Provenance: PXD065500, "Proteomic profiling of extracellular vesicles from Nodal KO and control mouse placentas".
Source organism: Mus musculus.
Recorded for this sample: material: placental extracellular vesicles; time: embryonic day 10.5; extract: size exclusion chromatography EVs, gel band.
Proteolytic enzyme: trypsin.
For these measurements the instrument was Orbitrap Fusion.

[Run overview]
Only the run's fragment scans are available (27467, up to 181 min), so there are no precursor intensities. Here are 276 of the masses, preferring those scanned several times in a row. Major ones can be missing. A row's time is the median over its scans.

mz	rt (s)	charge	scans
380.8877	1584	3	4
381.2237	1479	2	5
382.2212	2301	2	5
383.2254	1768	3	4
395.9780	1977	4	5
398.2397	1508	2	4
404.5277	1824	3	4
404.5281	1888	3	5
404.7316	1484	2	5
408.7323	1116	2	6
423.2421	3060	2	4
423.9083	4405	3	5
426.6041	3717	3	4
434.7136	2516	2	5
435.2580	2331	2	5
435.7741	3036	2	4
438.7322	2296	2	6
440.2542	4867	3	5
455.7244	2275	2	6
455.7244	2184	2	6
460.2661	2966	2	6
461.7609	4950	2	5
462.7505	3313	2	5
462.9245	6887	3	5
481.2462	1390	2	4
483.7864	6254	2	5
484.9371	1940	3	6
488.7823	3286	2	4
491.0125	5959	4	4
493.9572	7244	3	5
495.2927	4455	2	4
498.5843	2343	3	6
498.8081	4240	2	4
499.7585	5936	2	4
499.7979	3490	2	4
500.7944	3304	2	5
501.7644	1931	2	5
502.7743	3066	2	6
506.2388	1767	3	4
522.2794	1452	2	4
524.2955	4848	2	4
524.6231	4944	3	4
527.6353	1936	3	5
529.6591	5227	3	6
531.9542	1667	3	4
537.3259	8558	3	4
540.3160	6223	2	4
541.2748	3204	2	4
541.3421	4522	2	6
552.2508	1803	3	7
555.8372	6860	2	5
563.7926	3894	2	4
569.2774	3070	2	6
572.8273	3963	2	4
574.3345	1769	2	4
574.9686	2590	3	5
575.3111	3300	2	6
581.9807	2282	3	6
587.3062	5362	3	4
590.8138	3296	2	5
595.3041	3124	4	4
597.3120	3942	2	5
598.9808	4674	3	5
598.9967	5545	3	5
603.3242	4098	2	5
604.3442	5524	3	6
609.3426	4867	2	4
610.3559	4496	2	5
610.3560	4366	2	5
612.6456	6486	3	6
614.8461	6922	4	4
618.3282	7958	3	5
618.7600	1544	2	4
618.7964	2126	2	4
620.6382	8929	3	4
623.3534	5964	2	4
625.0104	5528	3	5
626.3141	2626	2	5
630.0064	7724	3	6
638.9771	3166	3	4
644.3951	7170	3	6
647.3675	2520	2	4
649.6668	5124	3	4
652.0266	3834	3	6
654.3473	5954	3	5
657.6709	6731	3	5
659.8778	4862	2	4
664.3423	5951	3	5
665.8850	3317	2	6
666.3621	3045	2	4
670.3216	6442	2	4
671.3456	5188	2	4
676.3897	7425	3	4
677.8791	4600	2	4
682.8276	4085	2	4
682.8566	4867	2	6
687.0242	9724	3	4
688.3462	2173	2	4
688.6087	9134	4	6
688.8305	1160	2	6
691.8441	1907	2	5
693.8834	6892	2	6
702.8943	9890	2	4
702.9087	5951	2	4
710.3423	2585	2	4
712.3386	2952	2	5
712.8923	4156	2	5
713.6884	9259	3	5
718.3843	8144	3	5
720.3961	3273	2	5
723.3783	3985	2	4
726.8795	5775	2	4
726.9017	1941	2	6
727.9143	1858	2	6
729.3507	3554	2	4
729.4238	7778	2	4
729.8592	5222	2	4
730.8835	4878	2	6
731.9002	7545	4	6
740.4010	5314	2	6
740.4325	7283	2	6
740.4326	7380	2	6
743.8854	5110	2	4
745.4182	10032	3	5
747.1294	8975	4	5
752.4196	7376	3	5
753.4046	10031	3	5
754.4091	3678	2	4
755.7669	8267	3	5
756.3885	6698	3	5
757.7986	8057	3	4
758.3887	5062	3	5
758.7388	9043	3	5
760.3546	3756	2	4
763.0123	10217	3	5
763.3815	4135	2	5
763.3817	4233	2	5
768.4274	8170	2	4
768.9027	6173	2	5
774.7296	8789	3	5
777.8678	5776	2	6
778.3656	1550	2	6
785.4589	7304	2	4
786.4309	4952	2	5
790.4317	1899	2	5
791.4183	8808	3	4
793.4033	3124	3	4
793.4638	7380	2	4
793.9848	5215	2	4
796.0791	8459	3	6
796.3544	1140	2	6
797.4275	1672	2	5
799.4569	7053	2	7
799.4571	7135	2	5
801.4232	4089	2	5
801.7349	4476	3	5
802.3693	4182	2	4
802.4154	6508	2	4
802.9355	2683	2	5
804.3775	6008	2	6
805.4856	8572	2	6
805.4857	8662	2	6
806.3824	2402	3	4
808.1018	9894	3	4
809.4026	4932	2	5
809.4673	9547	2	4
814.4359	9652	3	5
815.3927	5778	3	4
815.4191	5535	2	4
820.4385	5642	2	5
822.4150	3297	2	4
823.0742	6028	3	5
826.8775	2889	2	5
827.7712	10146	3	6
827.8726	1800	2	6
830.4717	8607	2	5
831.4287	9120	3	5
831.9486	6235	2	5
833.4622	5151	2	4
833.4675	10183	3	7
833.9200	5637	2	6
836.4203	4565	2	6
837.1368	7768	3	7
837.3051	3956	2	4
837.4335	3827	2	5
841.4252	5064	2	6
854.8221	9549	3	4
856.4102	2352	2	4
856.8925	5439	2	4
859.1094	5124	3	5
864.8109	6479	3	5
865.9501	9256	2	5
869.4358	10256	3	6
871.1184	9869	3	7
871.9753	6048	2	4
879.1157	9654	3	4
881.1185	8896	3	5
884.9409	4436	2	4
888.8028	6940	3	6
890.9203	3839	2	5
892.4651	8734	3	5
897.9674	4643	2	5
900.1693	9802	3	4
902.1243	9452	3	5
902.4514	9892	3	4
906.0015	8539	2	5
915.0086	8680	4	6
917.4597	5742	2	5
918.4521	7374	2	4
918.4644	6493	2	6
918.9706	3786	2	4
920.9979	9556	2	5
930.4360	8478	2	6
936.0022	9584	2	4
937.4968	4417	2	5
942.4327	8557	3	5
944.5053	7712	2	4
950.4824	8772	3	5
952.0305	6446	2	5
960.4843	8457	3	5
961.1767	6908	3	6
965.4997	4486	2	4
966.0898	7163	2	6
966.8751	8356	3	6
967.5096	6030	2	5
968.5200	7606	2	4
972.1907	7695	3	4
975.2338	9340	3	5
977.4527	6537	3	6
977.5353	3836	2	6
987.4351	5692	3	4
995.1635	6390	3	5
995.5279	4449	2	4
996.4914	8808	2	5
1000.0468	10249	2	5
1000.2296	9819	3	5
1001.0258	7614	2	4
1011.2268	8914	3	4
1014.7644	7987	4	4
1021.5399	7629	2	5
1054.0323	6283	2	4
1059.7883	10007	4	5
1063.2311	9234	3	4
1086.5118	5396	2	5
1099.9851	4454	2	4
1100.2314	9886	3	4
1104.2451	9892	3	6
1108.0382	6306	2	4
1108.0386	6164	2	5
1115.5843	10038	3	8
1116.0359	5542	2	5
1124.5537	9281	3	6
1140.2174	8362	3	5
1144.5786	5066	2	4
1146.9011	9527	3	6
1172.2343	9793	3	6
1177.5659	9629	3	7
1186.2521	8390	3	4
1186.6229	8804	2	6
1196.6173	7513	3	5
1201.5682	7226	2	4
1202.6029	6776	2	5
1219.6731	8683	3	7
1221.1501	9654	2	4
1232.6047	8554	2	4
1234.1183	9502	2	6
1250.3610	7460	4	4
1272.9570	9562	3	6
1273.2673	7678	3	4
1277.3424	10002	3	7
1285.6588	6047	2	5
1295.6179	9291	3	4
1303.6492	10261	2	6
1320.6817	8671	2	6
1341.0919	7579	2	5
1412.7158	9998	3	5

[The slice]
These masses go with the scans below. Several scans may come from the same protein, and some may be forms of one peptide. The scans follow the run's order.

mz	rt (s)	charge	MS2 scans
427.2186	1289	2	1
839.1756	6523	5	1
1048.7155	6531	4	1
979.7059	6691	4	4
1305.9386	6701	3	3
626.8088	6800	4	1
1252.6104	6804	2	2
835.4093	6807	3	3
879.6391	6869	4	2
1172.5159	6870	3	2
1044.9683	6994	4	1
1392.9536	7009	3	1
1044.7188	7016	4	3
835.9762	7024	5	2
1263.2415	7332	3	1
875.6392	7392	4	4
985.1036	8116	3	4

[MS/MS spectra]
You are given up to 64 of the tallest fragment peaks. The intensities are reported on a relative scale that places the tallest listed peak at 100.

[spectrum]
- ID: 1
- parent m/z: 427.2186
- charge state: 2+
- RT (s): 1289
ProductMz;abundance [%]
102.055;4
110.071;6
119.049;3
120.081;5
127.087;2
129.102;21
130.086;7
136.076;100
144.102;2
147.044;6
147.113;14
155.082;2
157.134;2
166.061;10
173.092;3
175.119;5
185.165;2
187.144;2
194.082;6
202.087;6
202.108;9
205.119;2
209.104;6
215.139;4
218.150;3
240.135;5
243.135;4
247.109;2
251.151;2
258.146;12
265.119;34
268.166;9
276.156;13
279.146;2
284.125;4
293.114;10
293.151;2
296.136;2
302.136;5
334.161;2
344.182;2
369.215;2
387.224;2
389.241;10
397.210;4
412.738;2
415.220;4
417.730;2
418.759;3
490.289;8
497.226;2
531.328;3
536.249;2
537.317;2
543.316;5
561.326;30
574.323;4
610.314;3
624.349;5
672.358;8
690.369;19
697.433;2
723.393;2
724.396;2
Peak assignments: 147.113: y1, 276.156: y2, 389.241: y3, 490.289: y4, 561.326: y5, 690.369: y6, 293.114: b2, 129.102: y1-H2O, 130.086: y1-NH3, 258.146: y2-H2O, 543.316: y5-H2O, 672.358: y6-H2O, 265.119: a2, 155.082: AT-H2O internal, 173.092: AT internal, 187.144: TL-CO internal, 215.139: TL internal, 243.135: LE internal, 284.125: EAT-H2O internal, 302.136: EAT internal, 344.182: TLE internal, 415.220: EATL internal, 102.055: imm E, 136.076: imm Y
Suggested sequence: YEATLEK
Confidence: 0.99

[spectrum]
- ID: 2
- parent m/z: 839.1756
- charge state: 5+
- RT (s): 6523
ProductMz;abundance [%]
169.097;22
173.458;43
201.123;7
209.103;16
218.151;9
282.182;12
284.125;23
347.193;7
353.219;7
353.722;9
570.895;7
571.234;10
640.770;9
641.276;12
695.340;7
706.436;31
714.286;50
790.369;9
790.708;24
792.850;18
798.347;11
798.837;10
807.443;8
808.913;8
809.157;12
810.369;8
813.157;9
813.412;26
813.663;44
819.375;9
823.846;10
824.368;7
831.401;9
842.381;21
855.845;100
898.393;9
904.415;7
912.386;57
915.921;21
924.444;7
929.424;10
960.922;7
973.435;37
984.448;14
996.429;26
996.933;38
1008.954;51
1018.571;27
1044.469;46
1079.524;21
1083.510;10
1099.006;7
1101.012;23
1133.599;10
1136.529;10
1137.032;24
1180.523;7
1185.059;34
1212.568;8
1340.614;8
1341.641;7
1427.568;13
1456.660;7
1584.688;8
Peak assignments: 218.151: y2, 347.193: y3, 695.340: y6, 984.448: y8, 1083.510: y9, 1212.568: y10, 1340.614: y11, 1584.688: y13, 792.850: y13(2+), 842.381: y14(2+), 915.921: y15(2+), 973.435: y16(2+), 1008.954: y17(2+), 1044.469: y18(2+), 1101.012: y19(2+), 1136.529: y20(2+), 1185.059: y21(2+), 790.369: y21(3+), 1456.660: y26(2+), 209.103: b2, 798.347: b7, 640.770: b11(2+), 1427.568: b12, 714.286: b12(2+), 855.845: b15(2+), 570.895: b15(3+), 912.386: b16(2+), 960.922: b17(2+), 996.429: b18(2+), 201.123: y2-NH3, 169.097: PA internal, 282.182: LPA internal, 284.125: PAD internal, 353.219: PAIA internal, 571.234: b15(3+) 13C, 641.276: b11(2+) 13C, 790.708: y21(3+) 13C, 996.933: b18(2+) 13C, 1137.032: y20(2+) 13C
Suggested sequence: AHC[+58.0055]LSEVEHDTM[+15.9949]PADLPAIAADFVEDQEVC[+58.0055]KNYAEAK
Confidence: 0.90

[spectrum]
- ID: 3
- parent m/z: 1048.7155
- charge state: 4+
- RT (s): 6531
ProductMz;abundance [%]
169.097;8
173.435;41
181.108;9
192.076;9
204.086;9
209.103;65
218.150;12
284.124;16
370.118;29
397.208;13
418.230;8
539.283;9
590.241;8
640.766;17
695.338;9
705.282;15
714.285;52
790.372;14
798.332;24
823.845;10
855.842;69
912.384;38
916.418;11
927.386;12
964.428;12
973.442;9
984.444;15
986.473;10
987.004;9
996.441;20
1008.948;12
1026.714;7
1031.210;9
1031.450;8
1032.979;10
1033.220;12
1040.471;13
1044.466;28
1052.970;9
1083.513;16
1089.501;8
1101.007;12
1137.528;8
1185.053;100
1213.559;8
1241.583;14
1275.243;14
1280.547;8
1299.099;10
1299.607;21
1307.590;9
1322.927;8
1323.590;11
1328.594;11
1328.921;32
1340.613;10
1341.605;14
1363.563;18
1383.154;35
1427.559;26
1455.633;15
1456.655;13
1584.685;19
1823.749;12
Same neutral mass as scan 2, in a different charge state and at about the same time. Shared peaks include that scan's y11, y13, y17(2+), y18(2+), y19(2+), y21(2+), y21(3+) and y26(2+).
Peak assignments: 218.150: y2, 418.230: y4, 695.338: y6, 984.444: y8, 1083.513: y9, 1340.613: y11, 1455.633: y12, 1584.685: y13, 1008.948: y17(2+), 1044.466: y18(2+), 1101.007: y19(2+), 1185.053: y21(2+), 790.372: y21(3+), 1241.583: y22(2+), 1299.099: y23(2+), 1383.154: y25(2+), 1456.655: y26(2+), 1328.594: y35(3+), 209.103: b2, 370.118: b3, 927.386: b8, 590.241: b10(2+), 640.766: b11(2+), 1427.559: b12, 714.285: b12(2+), 855.842: b15(2+), 1823.749: b16, 912.384: b16(2+), 1052.970: b19(2+), 1323.590: y11-NH3, 964.428: y16-H2O(2+), 1363.563: b12-CH4SO, 705.282: b12-H2O(2+), 181.108: a2, 169.097: PA internal, 284.124: PAD internal, 397.208: PADL internal, 539.283: PAIAAD internal, 1299.607: y23(2+) 13C, 1328.921: y35(3+) 13C, 1341.605: y11 13C
Suggested sequence: AHC[+58.0055]LSEVEHDTM[+15.9949]PADLPAIAADFVEDQEVC[+58.0055]KNYAEAK
Confidence: 0.90

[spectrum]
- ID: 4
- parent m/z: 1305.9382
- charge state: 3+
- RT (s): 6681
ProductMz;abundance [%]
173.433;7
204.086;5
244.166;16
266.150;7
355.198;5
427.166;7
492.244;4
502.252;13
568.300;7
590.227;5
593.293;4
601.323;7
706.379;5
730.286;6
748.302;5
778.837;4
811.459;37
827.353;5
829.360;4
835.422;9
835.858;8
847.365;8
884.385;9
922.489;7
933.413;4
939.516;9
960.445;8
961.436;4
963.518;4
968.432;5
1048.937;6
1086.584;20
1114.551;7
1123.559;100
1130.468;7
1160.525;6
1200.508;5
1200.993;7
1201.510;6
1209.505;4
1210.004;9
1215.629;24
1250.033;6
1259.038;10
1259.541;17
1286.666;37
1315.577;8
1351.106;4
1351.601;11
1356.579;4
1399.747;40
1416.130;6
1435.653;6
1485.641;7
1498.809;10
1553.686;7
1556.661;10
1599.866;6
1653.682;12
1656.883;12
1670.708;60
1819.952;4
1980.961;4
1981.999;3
Peak assignments: 244.166: y2, 502.252: y4, 601.323: y5, 811.459: y7, 939.516: y8, 1086.584: y9, 1215.629: y10, 1286.666: y11, 1399.747: y12, 1498.809: y13, 1599.866: y14, 1656.883: y15, 1819.952: y16, 1980.961: y17, 1123.559: y20(2+), 492.244: b4, 593.293: b5, 706.379: b6, 835.422: b7, 963.518: b8, 1356.579: b11, 1485.641: b12, 1556.661: b13, 778.837: b13(2+), 1670.708: b14, 835.858: b14(2+), 884.385: b15(2+), 968.432: b17(2+), 1048.937: b18(2+), 1130.468: b19(2+), 1209.505: b21(2+), 1259.038: b22(2+), 1315.577: b23(2+), 1351.106: b24(2+), 355.198: y3-H2O, 922.489: y8-NH3, 1114.551: y20-H2O(2+), 1653.682: b14-NH3, 1200.508: b21-H2O(2+), 1200.993: b21-NH3(2+), 1250.033: b22-H2O(2+), 266.150: PPA internal, 427.166: PPAC[+58.0055] internal, 568.300: PLVEE internal, 590.227: PPAC[+58.0055]Y internal, 1201.510: b21-NH3(2+) 13C, 1210.004: b21(2+) 13C, 1259.541: b22(2+) 13C, 1351.601: b24(2+) 13C
Suggested sequence: KYEATLEKC[+58.0055]C[+58.0055]AEANPPAC[+58.0055]YGTVLAEFQPLVEEPK
Confidence: 0.90

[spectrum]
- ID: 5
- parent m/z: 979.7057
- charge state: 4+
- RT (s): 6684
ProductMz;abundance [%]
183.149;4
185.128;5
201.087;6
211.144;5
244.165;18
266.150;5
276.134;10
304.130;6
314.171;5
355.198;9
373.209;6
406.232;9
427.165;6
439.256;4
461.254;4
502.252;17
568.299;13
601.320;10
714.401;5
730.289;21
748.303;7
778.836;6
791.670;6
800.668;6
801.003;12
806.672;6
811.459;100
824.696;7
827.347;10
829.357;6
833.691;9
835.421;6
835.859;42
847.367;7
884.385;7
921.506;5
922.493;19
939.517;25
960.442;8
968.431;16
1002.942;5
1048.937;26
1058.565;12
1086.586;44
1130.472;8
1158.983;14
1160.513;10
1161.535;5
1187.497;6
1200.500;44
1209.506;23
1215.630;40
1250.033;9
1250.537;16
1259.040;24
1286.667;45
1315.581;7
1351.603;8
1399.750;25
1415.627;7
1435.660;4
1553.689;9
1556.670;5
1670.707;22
The same neutral mass as scan 4, in a different charge state and at about the same time. Recurring here: scan 4's y4, y5, y7, y8, y9, y10, y11 and y12.
Peak assignments: 244.165: y2, 373.209: y3, 502.252: y4, 601.320: y5, 714.401: y6, 811.459: y7, 406.232: y7(2+), 939.517: y8, 1086.586: y9, 1215.630: y10, 1286.667: y11, 1399.750: y12, 835.421: b7, 1556.670: b13, 778.836: b13(2+), 1670.707: b14, 835.859: b14(2+), 884.385: b15(2+), 968.431: b17(2+), 1048.937: b18(2+), 1130.472: b19(2+), 1158.983: b20(2+), 1209.506: b21(2+), 806.672: b21(3+), 1259.040: b22(2+), 1315.581: b23(2+), 1415.627: b25(2+), 355.198: y3-H2O, 921.506: y8-H2O, 922.493: y8-NH3, 461.254: y8-H2O(2+), 827.347: b14-NH3(2+), 1200.500: b21-H2O(2+), 1250.033: b22-H2O(2+), 1250.537: b22-NH3(2+), 183.149: PL-CO internal, 185.128: LA internal, 201.087: EA internal, 211.144: PL internal, 266.150: PPA internal, 276.134: FQ internal, 314.171: LAE internal, 427.165: PPAC[+58.0055] internal, 439.256: PLVE internal, 568.299: PLVEE internal
Suggested sequence: KYEATLEKC[+58.0055]C[+58.0055]AEANPPAC[+58.0055]YGTVLAEFQPLVEEPK
Confidence: 0.90

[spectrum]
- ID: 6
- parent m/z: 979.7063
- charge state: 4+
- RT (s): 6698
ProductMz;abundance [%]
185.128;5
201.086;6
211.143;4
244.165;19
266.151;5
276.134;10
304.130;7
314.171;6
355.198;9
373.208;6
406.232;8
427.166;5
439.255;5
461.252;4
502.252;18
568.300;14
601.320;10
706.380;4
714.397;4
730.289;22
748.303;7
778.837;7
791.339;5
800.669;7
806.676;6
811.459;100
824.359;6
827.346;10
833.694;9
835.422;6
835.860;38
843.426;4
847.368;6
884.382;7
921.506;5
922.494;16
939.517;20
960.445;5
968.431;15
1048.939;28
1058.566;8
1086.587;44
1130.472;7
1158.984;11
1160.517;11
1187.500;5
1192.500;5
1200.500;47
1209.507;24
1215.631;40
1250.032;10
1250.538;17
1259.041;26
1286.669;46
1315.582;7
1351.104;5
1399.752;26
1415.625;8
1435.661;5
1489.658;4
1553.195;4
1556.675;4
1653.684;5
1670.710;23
Same precursor as scan 5 and at about the same time. Recurring here: scan 5's y5, y7, y7(2+), y8, y9, y10, y11 and y12.
Peak assignments: 244.165: y2, 373.208: y3, 502.252: y4, 601.320: y5, 811.459: y7, 406.232: y7(2+), 939.517: y8, 1086.587: y9, 1215.631: y10, 1286.669: y11, 1399.752: y12, 706.380: b6, 835.422: b7, 1556.675: b13, 778.837: b13(2+), 1670.710: b14, 835.860: b14(2+), 884.382: b15(2+), 968.431: b17(2+), 1048.939: b18(2+), 1130.472: b19(2+), 1158.984: b20(2+), 1209.507: b21(2+), 806.676: b21(3+), 1259.041: b22(2+), 1315.582: b23(2+), 1351.104: b24(2+), 1415.625: b25(2+), 1553.195: b27(2+), 355.198: y3-H2O, 921.506: y8-H2O, 922.494: y8-NH3, 1653.684: b14-NH3, 827.346: b14-NH3(2+), 1200.500: b21-H2O(2+), 1250.032: b22-H2O(2+), 1250.538: b22-NH3(2+), 185.128: LA internal, 201.086: EA internal, 211.143: PL internal, 266.151: PPA internal, 276.134: FQ internal, 314.171: LAE internal, 427.166: PPAC[+58.0055] internal, 439.255: PLVE internal, 568.300: PLVEE internal
Suggested sequence: KYEATLEKC[+58.0055]C[+58.0055]AEANPPAC[+58.0055]YGTVLAEFQPLVEEPK
Confidence: 0.90

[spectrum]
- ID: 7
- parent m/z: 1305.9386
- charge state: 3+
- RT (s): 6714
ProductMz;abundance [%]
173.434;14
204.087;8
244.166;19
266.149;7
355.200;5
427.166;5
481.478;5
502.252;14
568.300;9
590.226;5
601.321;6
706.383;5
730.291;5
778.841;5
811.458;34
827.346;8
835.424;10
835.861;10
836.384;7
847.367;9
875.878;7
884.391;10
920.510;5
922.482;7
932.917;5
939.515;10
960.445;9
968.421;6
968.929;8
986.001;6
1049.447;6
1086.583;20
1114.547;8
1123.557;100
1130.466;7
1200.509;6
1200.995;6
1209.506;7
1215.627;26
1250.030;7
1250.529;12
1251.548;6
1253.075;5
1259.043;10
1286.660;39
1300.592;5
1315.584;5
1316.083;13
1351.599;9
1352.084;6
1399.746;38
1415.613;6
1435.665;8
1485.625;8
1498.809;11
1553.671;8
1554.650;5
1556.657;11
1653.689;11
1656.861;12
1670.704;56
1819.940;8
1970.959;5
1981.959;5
The same neutral mass as scan 5, at another charge. The peaks in common include that scan's y4, y5, y7, y8, y9, y10, y11 and y12.
Peak assignments: 244.166: y2, 502.252: y4, 601.321: y5, 811.458: y7, 939.515: y8, 1086.583: y9, 1215.627: y10, 1286.660: y11, 1399.746: y12, 1498.809: y13, 1656.861: y15, 1819.940: y16, 1123.557: y20(2+), 706.383: b6, 835.424: b7, 1485.625: b12, 1556.657: b13, 778.841: b13(2+), 1670.704: b14, 835.861: b14(2+), 884.391: b15(2+), 932.917: b16(2+), 968.421: b17(2+), 1130.466: b19(2+), 1209.506: b21(2+), 1259.043: b22(2+), 1315.584: b23(2+), 1415.613: b25(2+), 355.200: y3-H2O, 922.482: y8-NH3, 1114.547: y20-H2O(2+), 1653.689: b14-NH3, 827.346: b14-NH3(2+), 875.878: b15-NH3(2+), 1200.509: b21-H2O(2+), 1200.995: b21-NH3(2+), 1250.030: b22-H2O(2+), 1250.529: b22-NH3(2+), 266.149: PPA internal, 427.166: PPAC[+58.0055] internal, 568.300: PLVEE internal, 590.226: PPAC[+58.0055]Y internal, 968.929: b17(2+) 13C, 1316.083: b23(2+) 13C
Suggested sequence: KYEATLEKC[+58.0055]C[+58.0055]AEANPPAC[+58.0055]YGTVLAEFQPLVEEPK
Confidence: 0.90

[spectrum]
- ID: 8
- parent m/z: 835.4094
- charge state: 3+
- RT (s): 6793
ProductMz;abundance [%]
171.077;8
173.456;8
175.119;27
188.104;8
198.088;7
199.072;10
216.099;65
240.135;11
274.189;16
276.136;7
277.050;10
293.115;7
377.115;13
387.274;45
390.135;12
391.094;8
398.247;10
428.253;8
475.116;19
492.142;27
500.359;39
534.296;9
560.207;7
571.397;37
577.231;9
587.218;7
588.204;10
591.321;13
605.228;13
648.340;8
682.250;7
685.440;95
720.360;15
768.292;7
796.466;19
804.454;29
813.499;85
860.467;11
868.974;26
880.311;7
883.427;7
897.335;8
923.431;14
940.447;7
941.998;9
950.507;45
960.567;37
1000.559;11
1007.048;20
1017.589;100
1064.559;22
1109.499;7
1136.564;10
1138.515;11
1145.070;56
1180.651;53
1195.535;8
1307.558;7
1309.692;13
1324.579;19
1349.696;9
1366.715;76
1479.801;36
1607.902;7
Peak assignments: 175.119: y1, 274.189: y2, 387.274: y3, 500.359: y4, 571.397: y5, 685.440: y6, 813.499: y7, 960.567: y8, 1017.589: y9, 1180.651: y10, 1309.692: y11, 1366.715: y12, 1479.801: y13, 1607.902: y14, 804.454: y14(2+), 868.974: y15(2+), 950.507: y16(2+), 1007.048: y17(2+), 1064.559: y18(2+), 1145.070: y19(2+), 216.099: b2, 377.115: b3, 492.142: b4, 605.228: b5, 768.292: b6, 897.335: b7, 1138.515: b9, 1195.535: b10, 1324.579: b11, 796.466: y7-NH3, 1000.559: y9-NH3, 1349.696: y12-NH3, 860.467: y15-NH3(2+), 941.998: y16-NH3(2+), 1136.564: y19-NH3(2+), 198.088: b2-H2O, 199.072: b2-NH3, 475.116: b4-NH3, 587.218: b5-H2O, 588.204: b5-NH3, 880.311: b7-NH3, 1307.558: b11-NH3, 188.104: a2, 577.231: a5, 276.136: FQ internal, 277.050: C[+58.0055]D internal, 293.115: YE internal, 390.135: C[+58.0055]DL internal, 391.094: NC[+58.0055]D internal, 428.253: EKLG internal, 534.296: LYEK internal
Suggested sequence: TNC[+58.0055]DLYEKLGEYGFQNAILVR
Confidence: 0.90

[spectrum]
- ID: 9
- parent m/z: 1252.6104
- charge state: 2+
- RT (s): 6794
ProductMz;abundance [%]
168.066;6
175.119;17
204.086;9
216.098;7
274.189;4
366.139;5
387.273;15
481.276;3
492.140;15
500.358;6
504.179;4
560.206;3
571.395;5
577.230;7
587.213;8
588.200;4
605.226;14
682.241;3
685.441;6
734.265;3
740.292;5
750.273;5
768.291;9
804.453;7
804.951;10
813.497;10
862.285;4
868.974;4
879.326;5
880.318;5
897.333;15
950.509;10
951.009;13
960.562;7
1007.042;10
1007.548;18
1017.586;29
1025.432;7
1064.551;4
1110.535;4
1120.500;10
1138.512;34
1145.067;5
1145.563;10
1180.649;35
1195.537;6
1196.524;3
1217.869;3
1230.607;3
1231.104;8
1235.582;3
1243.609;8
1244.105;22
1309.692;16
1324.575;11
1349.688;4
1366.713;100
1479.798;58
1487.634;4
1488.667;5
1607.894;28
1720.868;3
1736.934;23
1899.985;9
Same neutral mass as scan 8, at another charge and at about the same time. Recurring here: scan 8's y13, y14, y14(2+), y15(2+), y16(2+), y17(2+), y18(2+) and y19(2+).
Peak assignments: 175.119: y1, 274.189: y2, 387.273: y3, 500.358: y4, 571.395: y5, 685.441: y6, 813.497: y7, 960.562: y8, 1017.586: y9, 1180.649: y10, 1309.692: y11, 1366.713: y12, 1479.798: y13, 1607.894: y14, 804.453: y14(2+), 1736.934: y15, 868.974: y15(2+), 1899.985: y16, 950.509: y16(2+), 1007.042: y17(2+), 1064.551: y18(2+), 1145.067: y19(2+), 216.098: b2, 492.140: b4, 605.226: b5, 768.291: b6, 897.333: b7, 1025.432: b8, 1138.512: b9, 1195.537: b10, 1324.575: b11, 1487.634: b12, 1349.688: y12-NH3, 587.213: b5-H2O, 588.200: b5-NH3, 750.273: b6-H2O, 879.326: b7-H2O, 880.318: b7-NH3, 1120.500: b9-H2O, 577.230: a5, 740.292: a6, 1243.609: precursor-H2O(2+), 1244.105: precursor-NH3(2+), 504.179: NC[+58.0055]DL internal, 804.951: y14(2+) 13C, 951.009: y16(2+) 13C, 1007.548: y17(2+) 13C, 1145.563: y19(2+) 13C, 1196.524: b10 13C
Suggested sequence: TNC[+58.0055]DLYEKLGEYGFQNAILVR
Confidence: 0.90

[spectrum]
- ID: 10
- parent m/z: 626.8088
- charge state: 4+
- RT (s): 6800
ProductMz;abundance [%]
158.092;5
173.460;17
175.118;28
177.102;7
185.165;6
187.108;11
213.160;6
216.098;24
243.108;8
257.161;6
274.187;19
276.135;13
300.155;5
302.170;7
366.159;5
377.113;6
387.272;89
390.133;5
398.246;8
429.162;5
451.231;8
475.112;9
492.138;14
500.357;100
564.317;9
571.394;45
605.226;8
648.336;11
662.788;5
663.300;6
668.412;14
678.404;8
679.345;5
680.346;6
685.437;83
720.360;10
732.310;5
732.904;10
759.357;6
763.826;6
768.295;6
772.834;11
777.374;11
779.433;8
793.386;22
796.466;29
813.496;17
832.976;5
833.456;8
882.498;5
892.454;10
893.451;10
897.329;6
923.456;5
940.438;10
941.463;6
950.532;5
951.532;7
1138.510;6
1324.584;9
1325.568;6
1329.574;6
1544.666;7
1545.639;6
Same neutral mass as scan 9, at another charge and at about the same time. Recurring here: scan 9's b11, y1, y2, y3, y4, y5, y6 and y7.
Peak assignments: 175.118: y1, 274.187: y2, 387.272: y3, 500.357: y4, 571.394: y5, 685.437: y6, 813.496: y7, 216.098: b2, 377.113: b3, 492.138: b4, 605.226: b5, 768.295: b6, 897.329: b7, 1138.510: b9, 1324.584: b11, 662.788: b11(2+), 1544.666: b13, 772.834: b13(2+), 158.092: y1-NH3, 257.161: y2-NH3, 668.412: y6-NH3, 796.466: y7-NH3, 475.112: b4-NH3, 763.826: b13-H2O(2+), 185.165: LV-CO internal, 213.160: LV internal, 243.108: QN internal, 276.135: FQ internal, 300.155: LGE internal, 390.133: C[+58.0055]DL internal, 663.300: b11(2+) 13C, 1325.568: b11 13C
Suggested sequence: TNC[+58.0055]DLYEKLGEYGFQNAILVR
Confidence: 0.90

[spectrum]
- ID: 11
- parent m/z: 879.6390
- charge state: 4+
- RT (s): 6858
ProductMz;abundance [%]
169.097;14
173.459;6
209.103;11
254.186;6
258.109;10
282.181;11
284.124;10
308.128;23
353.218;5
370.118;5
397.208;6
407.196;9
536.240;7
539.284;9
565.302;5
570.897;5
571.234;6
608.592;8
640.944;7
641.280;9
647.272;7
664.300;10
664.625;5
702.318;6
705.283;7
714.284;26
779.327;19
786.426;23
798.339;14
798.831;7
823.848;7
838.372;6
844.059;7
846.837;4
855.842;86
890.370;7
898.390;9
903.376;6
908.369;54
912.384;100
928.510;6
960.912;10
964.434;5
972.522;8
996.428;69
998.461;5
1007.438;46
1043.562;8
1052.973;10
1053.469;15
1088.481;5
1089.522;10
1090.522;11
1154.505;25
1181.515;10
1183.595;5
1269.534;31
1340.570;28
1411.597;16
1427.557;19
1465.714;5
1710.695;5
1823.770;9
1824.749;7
Relative to scan 3, the neutral mass is about 676.31 Da lighter. Shared peaks include that scan's b2, b3, b12, b12(2+), b15(2+), b16, b16(2+) and b19(2+). Moved by the same mass: scan 3's y9 to 407.196 (y3 here), y11 to 664.300 (y5 here), y12 to 779.327 (y6 here), y13 to 908.369 (y7 here).
Peak assignments: 308.128: y2, 407.196: y3, 536.240: y4, 664.300: y5, 779.327: y6, 908.369: y7, 1007.438: y8, 1154.505: y9, 1269.534: y10, 1340.570: y11, 1411.597: y12, 209.103: b2, 370.118: b3, 798.339: b7, 1427.557: b12, 714.284: b12(2+), 1710.695: b15, 855.842: b15(2+), 570.897: b15(3+), 1823.770: b16, 912.384: b16(2+), 608.592: b16(3+), 960.912: b17(2+), 640.944: b17(3+), 996.428: b18(2+), 664.625: b18(3+), 1052.973: b19(2+), 702.318: b19(3+), 1088.481: b20(2+), 1181.515: b22(2+), 647.272: y5-NH3, 838.372: y15-NH3(2+), 705.283: b12-H2O(2+), 846.837: b15-H2O(2+), 903.376: b16-H2O(2+), 169.097: PA internal, 258.109: QE internal, 282.181: LPA internal, 284.124: PAD internal, 353.218: PAIA internal, 397.208: PADL internal, 539.284: PAIAAD internal, 565.302: PADLPA internal, 571.234: b15(3+) 13C, 641.280: b17(3+) 13C, 1053.469: b19(2+) 13C, 1824.749: b16 13C
Suggested sequence: AHC[+58.0055]LSEVEHDTM[+15.9949]PADLPAIAADFVEDQEVC[+58.0055]K
Confidence: 0.90

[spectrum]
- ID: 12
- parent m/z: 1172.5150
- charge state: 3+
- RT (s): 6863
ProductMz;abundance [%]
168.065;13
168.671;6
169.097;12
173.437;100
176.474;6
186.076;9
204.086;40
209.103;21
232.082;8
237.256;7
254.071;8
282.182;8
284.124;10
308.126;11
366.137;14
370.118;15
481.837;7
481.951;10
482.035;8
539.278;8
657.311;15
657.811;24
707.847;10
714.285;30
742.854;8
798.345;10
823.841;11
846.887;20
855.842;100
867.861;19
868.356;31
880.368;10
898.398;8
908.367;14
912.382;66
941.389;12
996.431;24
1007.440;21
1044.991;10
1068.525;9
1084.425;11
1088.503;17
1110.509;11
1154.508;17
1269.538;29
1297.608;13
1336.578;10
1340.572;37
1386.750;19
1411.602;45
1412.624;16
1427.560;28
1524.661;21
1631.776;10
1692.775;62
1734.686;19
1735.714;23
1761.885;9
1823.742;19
Same neutral mass as scan 11, in a different charge state and at about the same time. The peaks in common include that scan's b20(2+), y2, y7, y8, y9, y10, y11 and y12.
Peak assignments: 308.126: y2, 908.367: y7, 1007.440: y8, 1154.508: y9, 1269.538: y10, 1340.572: y11, 1411.602: y12, 1692.775: y15, 846.887: y15(2+), 1044.991: y19(2+), 209.103: b2, 370.118: b3, 798.345: b7, 1427.560: b12, 714.285: b12(2+), 855.842: b15(2+), 1823.742: b16, 912.382: b16(2+), 996.431: b18(2+), 1088.503: b20(2+), 169.097: PA internal, 282.182: LPA internal, 284.124: PAD internal, 539.278: PAIAAD internal, 1412.624: y12 13C
Suggested sequence: AHC[+58.0055]LSEVEHDTM[+15.9949]PADLPAIAADFVEDQEVC[+58.0055]K
Confidence: 0.90

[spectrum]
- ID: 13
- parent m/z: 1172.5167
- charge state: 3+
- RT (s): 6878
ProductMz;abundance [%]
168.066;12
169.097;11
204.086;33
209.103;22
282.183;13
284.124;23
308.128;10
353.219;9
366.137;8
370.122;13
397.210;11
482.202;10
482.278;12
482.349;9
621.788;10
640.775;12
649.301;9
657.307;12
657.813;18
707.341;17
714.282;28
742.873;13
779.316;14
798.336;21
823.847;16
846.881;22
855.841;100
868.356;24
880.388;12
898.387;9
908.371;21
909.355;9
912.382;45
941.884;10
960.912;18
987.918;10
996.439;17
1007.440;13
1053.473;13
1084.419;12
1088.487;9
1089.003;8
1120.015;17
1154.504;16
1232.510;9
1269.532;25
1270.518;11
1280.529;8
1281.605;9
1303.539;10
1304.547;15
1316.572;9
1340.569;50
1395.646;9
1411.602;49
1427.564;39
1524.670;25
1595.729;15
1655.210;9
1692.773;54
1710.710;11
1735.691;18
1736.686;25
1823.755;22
The same neutral mass as scan 11, at another charge and at about the same time. Recurring here: that scan's y2, y6, y7, y8, y9, y10, y11 and y12.
Peak assignments: 308.128: y2, 779.316: y6, 908.371: y7, 1007.440: y8, 1154.504: y9, 1269.532: y10, 1340.569: y11, 1411.602: y12, 1595.729: y14, 1692.773: y15, 846.881: y15(2+), 209.103: b2, 370.122: b3, 798.336: b7, 1280.529: b11, 640.775: b11(2+), 1427.564: b12, 714.282: b12(2+), 1710.710: b15, 855.841: b15(2+), 1823.755: b16, 912.382: b16(2+), 960.912: b17(2+), 996.439: b18(2+), 1088.487: b20(2+), 169.097: PA internal, 282.183: LPA internal, 284.124: PAD internal, 353.219: PAIA internal, 397.210: PADL internal, 1089.003: b20(2+) 13C, 1270.518: y10 13C
Suggested sequence: AHC[+58.0055]LSEVEHDTM[+15.9949]PADLPAIAADFVEDQEVC[+58.0055]K
Confidence: 0.90

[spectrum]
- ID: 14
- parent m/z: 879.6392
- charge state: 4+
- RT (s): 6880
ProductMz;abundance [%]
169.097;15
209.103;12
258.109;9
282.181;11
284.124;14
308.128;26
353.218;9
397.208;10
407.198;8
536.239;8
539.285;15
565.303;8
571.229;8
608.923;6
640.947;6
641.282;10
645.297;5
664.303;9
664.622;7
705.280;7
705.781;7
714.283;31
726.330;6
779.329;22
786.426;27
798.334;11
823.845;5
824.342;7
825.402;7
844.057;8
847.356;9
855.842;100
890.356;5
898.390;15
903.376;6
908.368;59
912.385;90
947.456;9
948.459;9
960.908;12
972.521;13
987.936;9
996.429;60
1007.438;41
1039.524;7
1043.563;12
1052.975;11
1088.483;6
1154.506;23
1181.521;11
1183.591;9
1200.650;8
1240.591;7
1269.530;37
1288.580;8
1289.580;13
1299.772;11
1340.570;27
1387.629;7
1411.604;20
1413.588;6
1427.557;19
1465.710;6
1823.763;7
Same neutral mass as scan 13, at another charge and at about the same time. Recurring here: scan 13's y2, y6, y7, y8, y9, y10, y11 and y12.
Peak assignments: 308.128: y2, 407.198: y3, 536.239: y4, 664.303: y5, 779.329: y6, 908.368: y7, 1007.438: y8, 1154.506: y9, 1269.530: y10, 1340.570: y11, 1411.604: y12, 209.103: b2, 1427.557: b12, 714.283: b12(2+), 855.842: b15(2+), 1823.763: b16, 912.385: b16(2+), 960.908: b17(2+), 640.947: b17(3+), 996.429: b18(2+), 664.622: b18(3+), 1052.975: b19(2+), 1088.483: b20(2+), 1181.521: b22(2+), 890.356: y7-H2O, 705.280: b12-H2O(2+), 903.376: b16-H2O(2+), 169.097: PA internal, 258.109: QE internal, 282.181: LPA internal, 284.124: PAD internal, 353.218: PAIA internal, 397.208: PADL internal, 539.285: PAIAAD internal, 565.303: PADLPA internal, 641.282: b17(3+) 13C, 705.781: b12-H2O(2+) 13C
Suggested sequence: AHC[+58.0055]LSEVEHDTM[+15.9949]PADLPAIAADFVEDQEVC[+58.0055]K
Confidence: 0.90

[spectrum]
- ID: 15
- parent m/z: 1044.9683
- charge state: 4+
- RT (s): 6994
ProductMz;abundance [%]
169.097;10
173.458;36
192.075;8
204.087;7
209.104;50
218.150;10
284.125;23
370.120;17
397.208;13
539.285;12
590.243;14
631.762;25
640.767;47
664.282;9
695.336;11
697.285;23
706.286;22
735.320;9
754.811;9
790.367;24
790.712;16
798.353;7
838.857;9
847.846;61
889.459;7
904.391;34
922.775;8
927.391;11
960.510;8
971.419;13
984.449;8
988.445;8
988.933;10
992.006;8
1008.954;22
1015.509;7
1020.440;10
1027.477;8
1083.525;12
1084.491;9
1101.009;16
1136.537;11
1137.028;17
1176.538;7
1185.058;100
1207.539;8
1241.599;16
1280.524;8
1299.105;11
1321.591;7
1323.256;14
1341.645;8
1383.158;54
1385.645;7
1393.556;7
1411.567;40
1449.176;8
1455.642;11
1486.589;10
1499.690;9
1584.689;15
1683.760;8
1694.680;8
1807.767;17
Peak assignments: 218.150: y2, 695.336: y6, 984.449: y8, 1083.525: y9, 1455.642: y12, 1584.689: y13, 1683.760: y14, 1008.954: y17(2+), 1101.009: y19(2+), 1136.537: y20(2+), 1185.058: y21(2+), 790.367: y21(3+), 1241.599: y22(2+), 1299.105: y23(2+), 1383.158: y25(2+), 1323.256: y35(3+), 209.104: b2, 370.120: b3, 798.353: b7, 927.391: b8, 590.243: b10(2+), 1280.524: b11, 640.767: b11(2+), 1411.567: b12, 706.286: b12(2+), 754.811: b13(2+), 1694.680: b15, 847.846: b15(2+), 1807.767: b16, 904.391: b16(2+), 988.445: b18(2+), 1176.538: y21-NH3(2+), 631.762: b11-H2O(2+), 1393.556: b12-H2O, 697.285: b12-H2O(2+), 169.097: PA internal, 284.125: PAD internal, 397.208: PADL internal, 539.285: PAIAAD internal, 790.712: y21(3+) 13C, 988.933: b18(2+) 13C, 1137.028: y20(2+) 13C
Suggested sequence: AHC[+58.0055]LSEVEHDTMPADLPAIAADFVEDQEVC[+58.0055]KNYAEAK with an M+1 precursor
Confidence: 0.90

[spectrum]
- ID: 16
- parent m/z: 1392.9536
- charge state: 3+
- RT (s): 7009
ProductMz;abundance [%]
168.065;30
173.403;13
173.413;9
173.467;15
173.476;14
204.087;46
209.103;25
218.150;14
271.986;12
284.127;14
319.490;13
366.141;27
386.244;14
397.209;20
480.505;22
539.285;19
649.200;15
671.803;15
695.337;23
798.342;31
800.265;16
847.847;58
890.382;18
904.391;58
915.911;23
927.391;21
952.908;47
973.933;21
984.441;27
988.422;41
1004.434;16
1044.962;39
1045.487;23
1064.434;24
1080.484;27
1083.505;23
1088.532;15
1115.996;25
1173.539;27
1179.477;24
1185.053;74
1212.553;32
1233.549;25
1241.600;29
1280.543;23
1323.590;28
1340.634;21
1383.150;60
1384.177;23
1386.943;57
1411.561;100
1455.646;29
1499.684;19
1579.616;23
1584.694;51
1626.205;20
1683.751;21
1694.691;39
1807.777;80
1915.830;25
Peak assignments: 218.150: y2, 695.337: y6, 984.441: y8, 1083.505: y9, 1212.553: y10, 1340.634: y11, 1455.646: y12, 1584.694: y13, 1683.751: y14, 915.911: y15(2+), 1185.053: y21(2+), 1241.600: y22(2+), 1383.150: y25(2+), 209.103: b2, 798.342: b7, 927.391: b8, 1064.434: b9, 1179.477: b10, 1280.543: b11, 1411.561: b12, 1579.616: b14, 1694.691: b15, 847.847: b15(2+), 1807.777: b16, 904.391: b16(2+), 952.908: b17(2+), 988.422: b18(2+), 1044.962: b19(2+), 1080.484: b20(2+), 1115.996: b21(2+), 1173.539: b22(2+), 1323.590: y11-NH3, 1386.943: precursor-NH3(3+), 284.127: PAD internal, 397.209: PADL internal, 539.285: PAIAAD internal
Suggested sequence: AHC[+58.0055]LSEVEHDTMPADLPAIAADFVEDQEVC[+58.0055]KNYAEAK with an M+1 precursor
Confidence: 0.90

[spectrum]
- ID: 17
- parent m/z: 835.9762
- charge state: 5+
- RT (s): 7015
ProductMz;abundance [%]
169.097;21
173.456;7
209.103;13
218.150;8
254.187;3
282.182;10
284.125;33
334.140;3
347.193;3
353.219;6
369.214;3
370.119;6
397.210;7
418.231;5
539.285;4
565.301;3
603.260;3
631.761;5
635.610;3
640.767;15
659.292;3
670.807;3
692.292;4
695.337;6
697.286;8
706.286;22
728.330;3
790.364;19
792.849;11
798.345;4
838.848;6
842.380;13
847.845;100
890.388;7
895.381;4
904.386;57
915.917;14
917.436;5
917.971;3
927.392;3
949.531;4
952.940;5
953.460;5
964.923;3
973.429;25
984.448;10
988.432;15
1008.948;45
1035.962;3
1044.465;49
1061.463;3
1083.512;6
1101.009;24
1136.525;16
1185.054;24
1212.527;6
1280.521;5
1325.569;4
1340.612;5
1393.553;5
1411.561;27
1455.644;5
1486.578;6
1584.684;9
Relative to scan 3, the neutral mass is about 15.99 Da lighter. Recurring here: scan 3's y11, y12, y13, y17(2+), y18(2+), y19(2+), y21(2+) and y21(3+). Shifted by that mass, divided by the ion's charge: that scan's b12 to 1411.561, b12(2+) to 706.286, b15(2+) to 847.845, b16(2+) to 904.386.
Peak assignments: 218.150: y2, 347.193: y3, 418.231: y4, 695.337: y6, 984.448: y8, 1083.512: y9, 1340.612: y11, 670.807: y11(2+), 1455.644: y12, 728.330: y12(2+), 1584.684: y13, 792.849: y13(2+), 842.380: y14(2+), 915.917: y15(2+), 973.429: y16(2+), 1008.948: y17(2+), 1044.465: y18(2+), 1101.009: y19(2+), 1136.525: y20(2+), 1185.054: y21(2+), 790.364: y21(3+), 209.103: b2, 370.119: b3, 798.345: b7, 927.392: b8, 1280.521: b11, 640.767: b11(2+), 1411.561: b12, 706.286: b12(2+), 847.845: b15(2+), 904.386: b16(2+), 603.260: b16(3+), 635.610: b17(3+), 988.432: b18(2+), 659.292: b18(3+), 964.923: y16-NH3(2+), 631.761: b11-H2O(2+), 1393.553: b12-H2O, 697.286: b12-H2O(2+), 895.381: b16-H2O(2+), 1035.962: b19-H2O(2+), 169.097: PA internal, 282.182: LPA internal, 284.125: PAD internal, 334.140: ADF internal, 353.219: PAIA internal, 397.210: PADL internal, 539.285: PAIAAD internal, 565.301: PADLPA internal
Suggested sequence: AHC[+58.0055]LSEVEHDTMPADLPAIAADFVEDQEVC[+58.0055]KNYAEAK
Confidence: 0.90

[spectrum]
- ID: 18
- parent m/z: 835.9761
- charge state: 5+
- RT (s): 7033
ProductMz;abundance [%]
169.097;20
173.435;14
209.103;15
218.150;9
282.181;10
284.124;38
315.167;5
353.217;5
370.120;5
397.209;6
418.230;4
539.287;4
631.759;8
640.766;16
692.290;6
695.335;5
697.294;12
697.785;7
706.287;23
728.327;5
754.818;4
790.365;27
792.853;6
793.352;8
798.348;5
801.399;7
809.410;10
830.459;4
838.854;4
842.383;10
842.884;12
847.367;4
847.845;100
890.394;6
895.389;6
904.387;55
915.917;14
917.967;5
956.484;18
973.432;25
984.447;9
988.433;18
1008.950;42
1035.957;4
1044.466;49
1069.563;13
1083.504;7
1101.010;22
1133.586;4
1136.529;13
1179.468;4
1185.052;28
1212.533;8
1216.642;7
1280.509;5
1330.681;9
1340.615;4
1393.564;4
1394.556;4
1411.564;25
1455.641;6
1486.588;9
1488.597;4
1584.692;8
Same precursor as scan 17 and at about the same time. The peaks in common include scan 17's y15(2+), y16(2+), y17(2+), y18(2+), y19(2+), y20(2+), y21(2+) and y21(3+).
Peak assignments: 218.150: y2, 418.230: y4, 695.335: y6, 984.447: y8, 1083.504: y9, 1340.615: y11, 1455.641: y12, 728.327: y12(2+), 1584.692: y13, 792.853: y13(2+), 842.383: y14(2+), 915.917: y15(2+), 973.432: y16(2+), 1008.950: y17(2+), 1044.466: y18(2+), 1101.010: y19(2+), 1136.529: y20(2+), 1185.052: y21(2+), 790.365: y21(3+), 209.103: b2, 370.120: b3, 798.348: b7, 1179.468: b10, 640.766: b11(2+), 1411.564: b12, 706.287: b12(2+), 754.818: b13(2+), 847.845: b15(2+), 904.387: b16(2+), 988.433: b18(2+), 631.759: b11-H2O(2+), 1393.564: b12-H2O, 895.389: b16-H2O(2+), 169.097: PA internal, 282.181: LPA internal, 284.124: PAD internal, 353.217: PAIA internal, 397.209: PADL internal, 539.287: PAIAAD internal, 793.352: y13(2+) 13C, 842.884: y14(2+) 13C, 1394.556: b12-H2O 13C
Suggested sequence: AHC[+58.0055]LSEVEHDTMPADLPAIAADFVEDQEVC[+58.0055]KNYAEAK
Confidence: 0.90

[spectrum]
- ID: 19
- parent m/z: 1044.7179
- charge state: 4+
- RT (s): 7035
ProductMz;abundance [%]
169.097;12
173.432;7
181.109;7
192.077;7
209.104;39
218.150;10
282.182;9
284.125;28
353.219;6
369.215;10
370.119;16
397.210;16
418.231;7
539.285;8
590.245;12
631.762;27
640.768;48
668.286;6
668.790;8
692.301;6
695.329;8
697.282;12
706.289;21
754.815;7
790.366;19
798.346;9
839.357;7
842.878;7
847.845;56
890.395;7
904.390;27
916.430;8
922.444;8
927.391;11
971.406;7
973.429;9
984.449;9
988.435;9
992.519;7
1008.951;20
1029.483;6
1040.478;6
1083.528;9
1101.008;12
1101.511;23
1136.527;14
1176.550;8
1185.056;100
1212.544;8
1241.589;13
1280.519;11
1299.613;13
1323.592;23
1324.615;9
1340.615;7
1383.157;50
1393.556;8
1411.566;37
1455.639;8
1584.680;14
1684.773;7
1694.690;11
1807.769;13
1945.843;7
Same neutral mass as scan 18, at another charge and at about the same time. The peaks in common include that scan's y12, y13, y16(2+), y17(2+), y19(2+), y20(2+), y21(2+) and y21(3+).
Peak assignments: 218.150: y2, 418.231: y4, 695.329: y6, 984.449: y8, 1083.528: y9, 1212.544: y10, 1340.615: y11, 1455.639: y12, 1584.680: y13, 1945.843: y16, 973.429: y16(2+), 1008.951: y17(2+), 1101.008: y19(2+), 1136.527: y20(2+), 1185.056: y21(2+), 790.366: y21(3+), 1241.589: y22(2+), 1383.157: y25(2+), 922.444: y25(3+), 209.104: b2, 370.119: b3, 798.346: b7, 927.391: b8, 590.245: b10(2+), 1280.519: b11, 640.768: b11(2+), 1411.566: b12, 706.289: b12(2+), 754.815: b13(2+), 1694.690: b15, 847.845: b15(2+), 1807.769: b16, 904.390: b16(2+), 988.435: b18(2+), 1323.592: y11-NH3, 1176.550: y21-NH3(2+), 631.762: b11-H2O(2+), 1393.556: b12-H2O, 697.282: b12-H2O(2+), 181.109: a2, 1040.478: precursor-NH3(4+), 169.097: PA internal, 282.182: LPA internal, 284.125: PAD internal, 353.219: PAIA internal, 397.210: PADL internal, 539.285: PAIAAD internal, 1101.511: y19(2+) 13C, 1324.615: y11-NH3 13C
Suggested sequence: AHC[+58.0055]LSEVEHDTMPADLPAIAADFVEDQEVC[+58.0055]KNYAEAK
Confidence: 0.90

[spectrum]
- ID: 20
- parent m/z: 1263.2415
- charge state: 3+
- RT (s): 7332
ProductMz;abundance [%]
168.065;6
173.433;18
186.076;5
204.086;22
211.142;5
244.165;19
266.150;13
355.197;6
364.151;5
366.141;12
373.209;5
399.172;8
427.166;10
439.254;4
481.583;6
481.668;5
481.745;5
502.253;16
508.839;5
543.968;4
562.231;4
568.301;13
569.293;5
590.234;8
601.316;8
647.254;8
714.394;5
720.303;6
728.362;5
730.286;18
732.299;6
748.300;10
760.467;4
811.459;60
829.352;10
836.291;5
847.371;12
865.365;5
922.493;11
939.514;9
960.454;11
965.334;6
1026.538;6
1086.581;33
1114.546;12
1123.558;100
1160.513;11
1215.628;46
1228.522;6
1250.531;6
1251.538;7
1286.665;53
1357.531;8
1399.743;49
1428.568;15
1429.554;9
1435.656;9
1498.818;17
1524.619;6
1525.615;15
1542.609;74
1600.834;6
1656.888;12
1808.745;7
Compared with scan 4, this peptide measures about 128.09 Da lighter. Recurring here: scan 4's y8, y9, y10, y11, y12, y13, y15 and y20(2+). Moved by the same mass, divided by the ion's charge: scan 4's b4 to 364.151 (b3 here), b12 to 1357.531 (b11 here), b13 to 1428.568 (b12 here), b14 to 1542.609 (b13 here), b23(2+) to 1251.538 (b22(2+) here).
Peak assignments: 244.165: y2, 373.209: y3, 502.253: y4, 601.316: y5, 811.459: y7, 939.514: y8, 1086.581: y9, 1215.628: y10, 1286.665: y11, 1399.743: y12, 1498.818: y13, 1656.888: y15, 1123.558: y20(2+), 364.151: b3, 1357.531: b11, 1428.568: b12, 1542.609: b13, 1251.538: b22(2+), 355.197: y3-H2O, 922.493: y8-NH3, 1114.546: y20-H2O(2+), 211.142: PL internal, 266.150: PPA internal, 427.166: PPAC[+58.0055] internal, 439.254: PLVE internal, 568.301: PLVEE internal, 590.234: PPAC[+58.0055]Y internal, 647.254: PPAC[+58.0055]YG internal, 1429.554: b12 13C
Suggested sequence: YEATLEKC[+58.0055]C[+58.0055]AEANPPAC[+58.0055]YGTVLAEFQPLVEEPK
Confidence: 0.90

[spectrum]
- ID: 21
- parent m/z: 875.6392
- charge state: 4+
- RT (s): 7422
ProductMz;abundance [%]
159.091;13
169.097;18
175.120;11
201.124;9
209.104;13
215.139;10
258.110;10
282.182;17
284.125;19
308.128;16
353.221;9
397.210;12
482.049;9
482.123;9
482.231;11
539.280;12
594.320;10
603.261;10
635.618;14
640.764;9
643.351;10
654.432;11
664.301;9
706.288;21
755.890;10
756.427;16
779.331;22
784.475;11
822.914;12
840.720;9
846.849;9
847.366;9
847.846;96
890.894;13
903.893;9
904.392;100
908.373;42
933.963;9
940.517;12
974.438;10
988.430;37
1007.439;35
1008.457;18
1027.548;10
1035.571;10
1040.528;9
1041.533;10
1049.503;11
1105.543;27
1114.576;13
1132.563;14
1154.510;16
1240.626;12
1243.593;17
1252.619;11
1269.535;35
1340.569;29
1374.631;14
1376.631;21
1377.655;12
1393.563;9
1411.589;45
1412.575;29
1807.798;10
Compared with scan 12, the neutral mass is about 16.00 Da lighter. Shared peaks include scan 12's b2, y2, y7, y8, y9, y10 and y11. Moved by the same mass, divided by the ion's charge: scan 12's b12 to 1411.589, b12(2+) to 706.288, b15(2+) to 847.846, b16(2+) to 904.392, b18(2+) to 988.430.
Peak assignments: 308.128: y2, 664.301: y5, 779.331: y6, 908.373: y7, 1007.439: y8, 1154.510: y9, 1269.535: y10, 1340.569: y11, 209.104: b2, 640.764: b11(2+), 1411.589: b12, 706.288: b12(2+), 847.846: b15(2+), 1807.798: b16, 904.392: b16(2+), 603.261: b16(3+), 635.618: b17(3+), 988.430: b18(2+), 1393.563: b12-H2O, 169.097: PA internal, 201.124: LS internal, 258.110: QE internal, 282.182: LPA internal, 284.125: PAD internal, 353.221: PAIA internal, 397.210: PADL internal, 539.280: PAIAAD internal, 1008.457: y8 13C, 1412.575: b12 13C
Suggested sequence: AHC[+58.0055]LSEVEHDTMPADLPAIAADFVEDQEVC[+58.0055]K
Confidence: 0.90

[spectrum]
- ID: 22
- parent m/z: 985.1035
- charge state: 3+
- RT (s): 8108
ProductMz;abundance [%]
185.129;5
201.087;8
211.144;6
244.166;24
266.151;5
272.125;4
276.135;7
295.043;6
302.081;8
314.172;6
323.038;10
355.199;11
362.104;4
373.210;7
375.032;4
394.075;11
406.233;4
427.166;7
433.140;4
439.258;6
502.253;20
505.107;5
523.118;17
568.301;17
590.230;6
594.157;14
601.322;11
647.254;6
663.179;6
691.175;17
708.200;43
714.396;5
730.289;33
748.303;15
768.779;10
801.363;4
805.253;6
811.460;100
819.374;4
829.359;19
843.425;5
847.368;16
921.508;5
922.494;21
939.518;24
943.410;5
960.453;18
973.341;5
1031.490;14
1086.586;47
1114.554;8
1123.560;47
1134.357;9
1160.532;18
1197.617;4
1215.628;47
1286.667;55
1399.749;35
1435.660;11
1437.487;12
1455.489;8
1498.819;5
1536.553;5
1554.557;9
Relative to scan 20, the neutral mass is about 834.41 Da lighter. Shared peaks include scan 20's y7, y8, y9, y10, y11, y12, y13 and y20(2+). Shifted by that mass: scan 20's b11 to 523.118 (b4 here), b12 to 594.157 (b5 here), b13 to 708.200 (b6 here).
Peak assignments: 244.166: y2, 373.210: y3, 502.253: y4, 601.322: y5, 811.460: y7, 406.233: y7(2+), 939.518: y8, 1086.586: y9, 1215.628: y10, 1286.667: y11, 1399.749: y12, 1498.819: y13, 1123.560: y20(2+), 323.038: b2, 394.075: b3, 523.118: b4, 594.157: b5, 708.200: b6, 805.253: b7, 973.341: b9, 1134.357: b10, 1455.489: b13, 1554.557: b14, 355.199: y3-H2O, 921.508: y8-H2O, 922.494: y8-NH3, 1197.617: y10-H2O, 1114.554: y20-H2O(2+), 505.107: b4-H2O, 691.175: b6-NH3, 1437.487: b13-H2O, 1536.553: b14-H2O, 295.043: a2, 185.129: LA internal, 201.087: AE internal, 211.144: PL internal, 266.151: PPA internal, 272.125: AEA internal, 276.135: FQ internal, 314.172: LAE internal, 362.104: C[+58.0055]AE internal, 427.166: PPAC[+58.0055] internal, 433.140: C[+58.0055]AEA internal, 439.258: PLVE internal, 568.301: PLVEE internal, 590.230: PPAC[+58.0055]Y internal, 647.254: PPAC[+58.0055]YG internal
Suggested sequence: C[+58.0055]C[+58.0055]AEANPPAC[+58.0055]YGTVLAEFQPLVEEPK
Confidence: 0.90

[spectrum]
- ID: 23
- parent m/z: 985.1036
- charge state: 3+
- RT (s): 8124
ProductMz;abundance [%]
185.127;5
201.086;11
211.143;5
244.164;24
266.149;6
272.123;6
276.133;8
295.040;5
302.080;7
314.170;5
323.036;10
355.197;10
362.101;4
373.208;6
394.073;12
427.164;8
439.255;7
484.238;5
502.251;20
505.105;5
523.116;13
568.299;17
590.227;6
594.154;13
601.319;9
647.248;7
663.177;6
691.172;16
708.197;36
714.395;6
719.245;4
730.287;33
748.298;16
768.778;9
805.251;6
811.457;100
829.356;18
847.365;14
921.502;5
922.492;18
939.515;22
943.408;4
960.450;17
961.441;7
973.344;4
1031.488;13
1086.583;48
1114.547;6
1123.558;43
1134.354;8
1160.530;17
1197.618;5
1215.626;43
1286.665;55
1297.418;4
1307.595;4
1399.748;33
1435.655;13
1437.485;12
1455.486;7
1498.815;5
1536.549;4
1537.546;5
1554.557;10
Same precursor as scan 22 and at about the same time. The peaks in common include that scan's y7, y8, y9, y10, y11, y12, y13 and y20(2+).
Peak assignments: 244.164: y2, 373.208: y3, 502.251: y4, 601.319: y5, 811.457: y7, 939.515: y8, 1086.583: y9, 1215.626: y10, 1286.665: y11, 1399.748: y12, 1498.815: y13, 1123.558: y20(2+), 323.036: b2, 394.073: b3, 523.116: b4, 594.154: b5, 708.197: b6, 805.251: b7, 973.344: b9, 1134.354: b10, 1297.418: b11, 1455.486: b13, 1554.557: b14, 355.197: y3-H2O, 484.238: y4-H2O, 921.502: y8-H2O, 922.492: y8-NH3, 1197.618: y10-H2O, 1114.547: y20-H2O(2+), 505.105: b4-H2O, 691.172: b6-NH3, 1437.485: b13-H2O, 1536.549: b14-H2O, 295.040: a2, 185.127: LA internal, 201.086: AE internal, 211.143: PL internal, 266.149: PPA internal, 272.123: AEA internal, 276.133: FQ internal, 314.170: LAE internal, 362.101: C[+58.0055]AE internal, 427.164: PPAC[+58.0055] internal, 439.255: PLVE internal, 568.299: PLVEE internal, 590.227: PPAC[+58.0055]Y internal, 647.248: PPAC[+58.0055]YG internal, 1537.546: b14-H2O 13C
Suggested sequence: C[+58.0055]C[+58.0055]AEANPPAC[+58.0055]YGTVLAEFQPLVEEPK
Confidence: 0.90

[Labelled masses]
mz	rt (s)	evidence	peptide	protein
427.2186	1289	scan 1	YEATLEK	Alb
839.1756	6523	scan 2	AHC[+58.0055]LSEVEHDTM[+15.9949]PADLPAIAADFVEDQEVC[+58.0055]KNYAEAK	Alb
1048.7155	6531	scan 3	AHC[+58.0055]LSEVEHDTM[+15.9949]PADLPAIAADFVEDQEVC[+58.0055]KNYAEAK	Alb
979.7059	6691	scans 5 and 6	KYEATLEKC[+58.0055]C[+58.0055]AEANPPAC[+58.0055]YGTVLAEFQPLVEEPK	Alb
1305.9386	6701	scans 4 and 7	KYEATLEKC[+58.0055]C[+58.0055]AEANPPAC[+58.0055]YGTVLAEFQPLVEEPK	Alb
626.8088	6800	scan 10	TNC[+58.0055]DLYEKLGEYGFQNAILVR	Alb
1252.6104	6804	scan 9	TNC[+58.0055]DLYEKLGEYGFQNAILVR	Alb
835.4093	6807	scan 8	TNC[+58.0055]DLYEKLGEYGFQNAILVR	Alb
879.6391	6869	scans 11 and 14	AHC[+58.0055]LSEVEHDTM[+15.9949]PADLPAIAADFVEDQEVC[+58.0055]K	Alb
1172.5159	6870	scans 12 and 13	AHC[+58.0055]LSEVEHDTM[+15.9949]PADLPAIAADFVEDQEVC[+58.0055]K	Alb
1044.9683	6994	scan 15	AHC[+58.0055]LSEVEHDTMPADLPAIAADFVEDQEVC[+58.0055]KNYAEAK with an M+1 precursor	Alb
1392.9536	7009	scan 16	AHC[+58.0055]LSEVEHDTMPADLPAIAADFVEDQEVC[+58.0055]KNYAEAK with an M+1 precursor	Alb
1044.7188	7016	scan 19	AHC[+58.0055]LSEVEHDTMPADLPAIAADFVEDQEVC[+58.0055]KNYAEAK	Alb
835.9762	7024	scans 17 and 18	AHC[+58.0055]LSEVEHDTMPADLPAIAADFVEDQEVC[+58.0055]KNYAEAK	Alb
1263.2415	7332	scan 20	YEATLEKC[+58.0055]C[+58.0055]AEANPPAC[+58.0055]YGTVLAEFQPLVEEPK	Alb
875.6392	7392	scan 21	AHC[+58.0055]LSEVEHDTMPADLPAIAADFVEDQEVC[+58.0055]K	Alb
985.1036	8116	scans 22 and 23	C[+58.0055]C[+58.0055]AEANPPAC[+58.0055]YGTVLAEFQPLVEEPK	Alb

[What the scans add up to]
- Scans 1, 2, 3, 4, 5, 6, 7, 8, 9, 10, 11, 12, 13, 14, 15, 16, 17, 18, 19, 20, 21, 22 and 23: 7 peptides of Albumin (Alb, P07724). These scans cover residues 311-347, 376-409 and 414-434 of its 608 residues.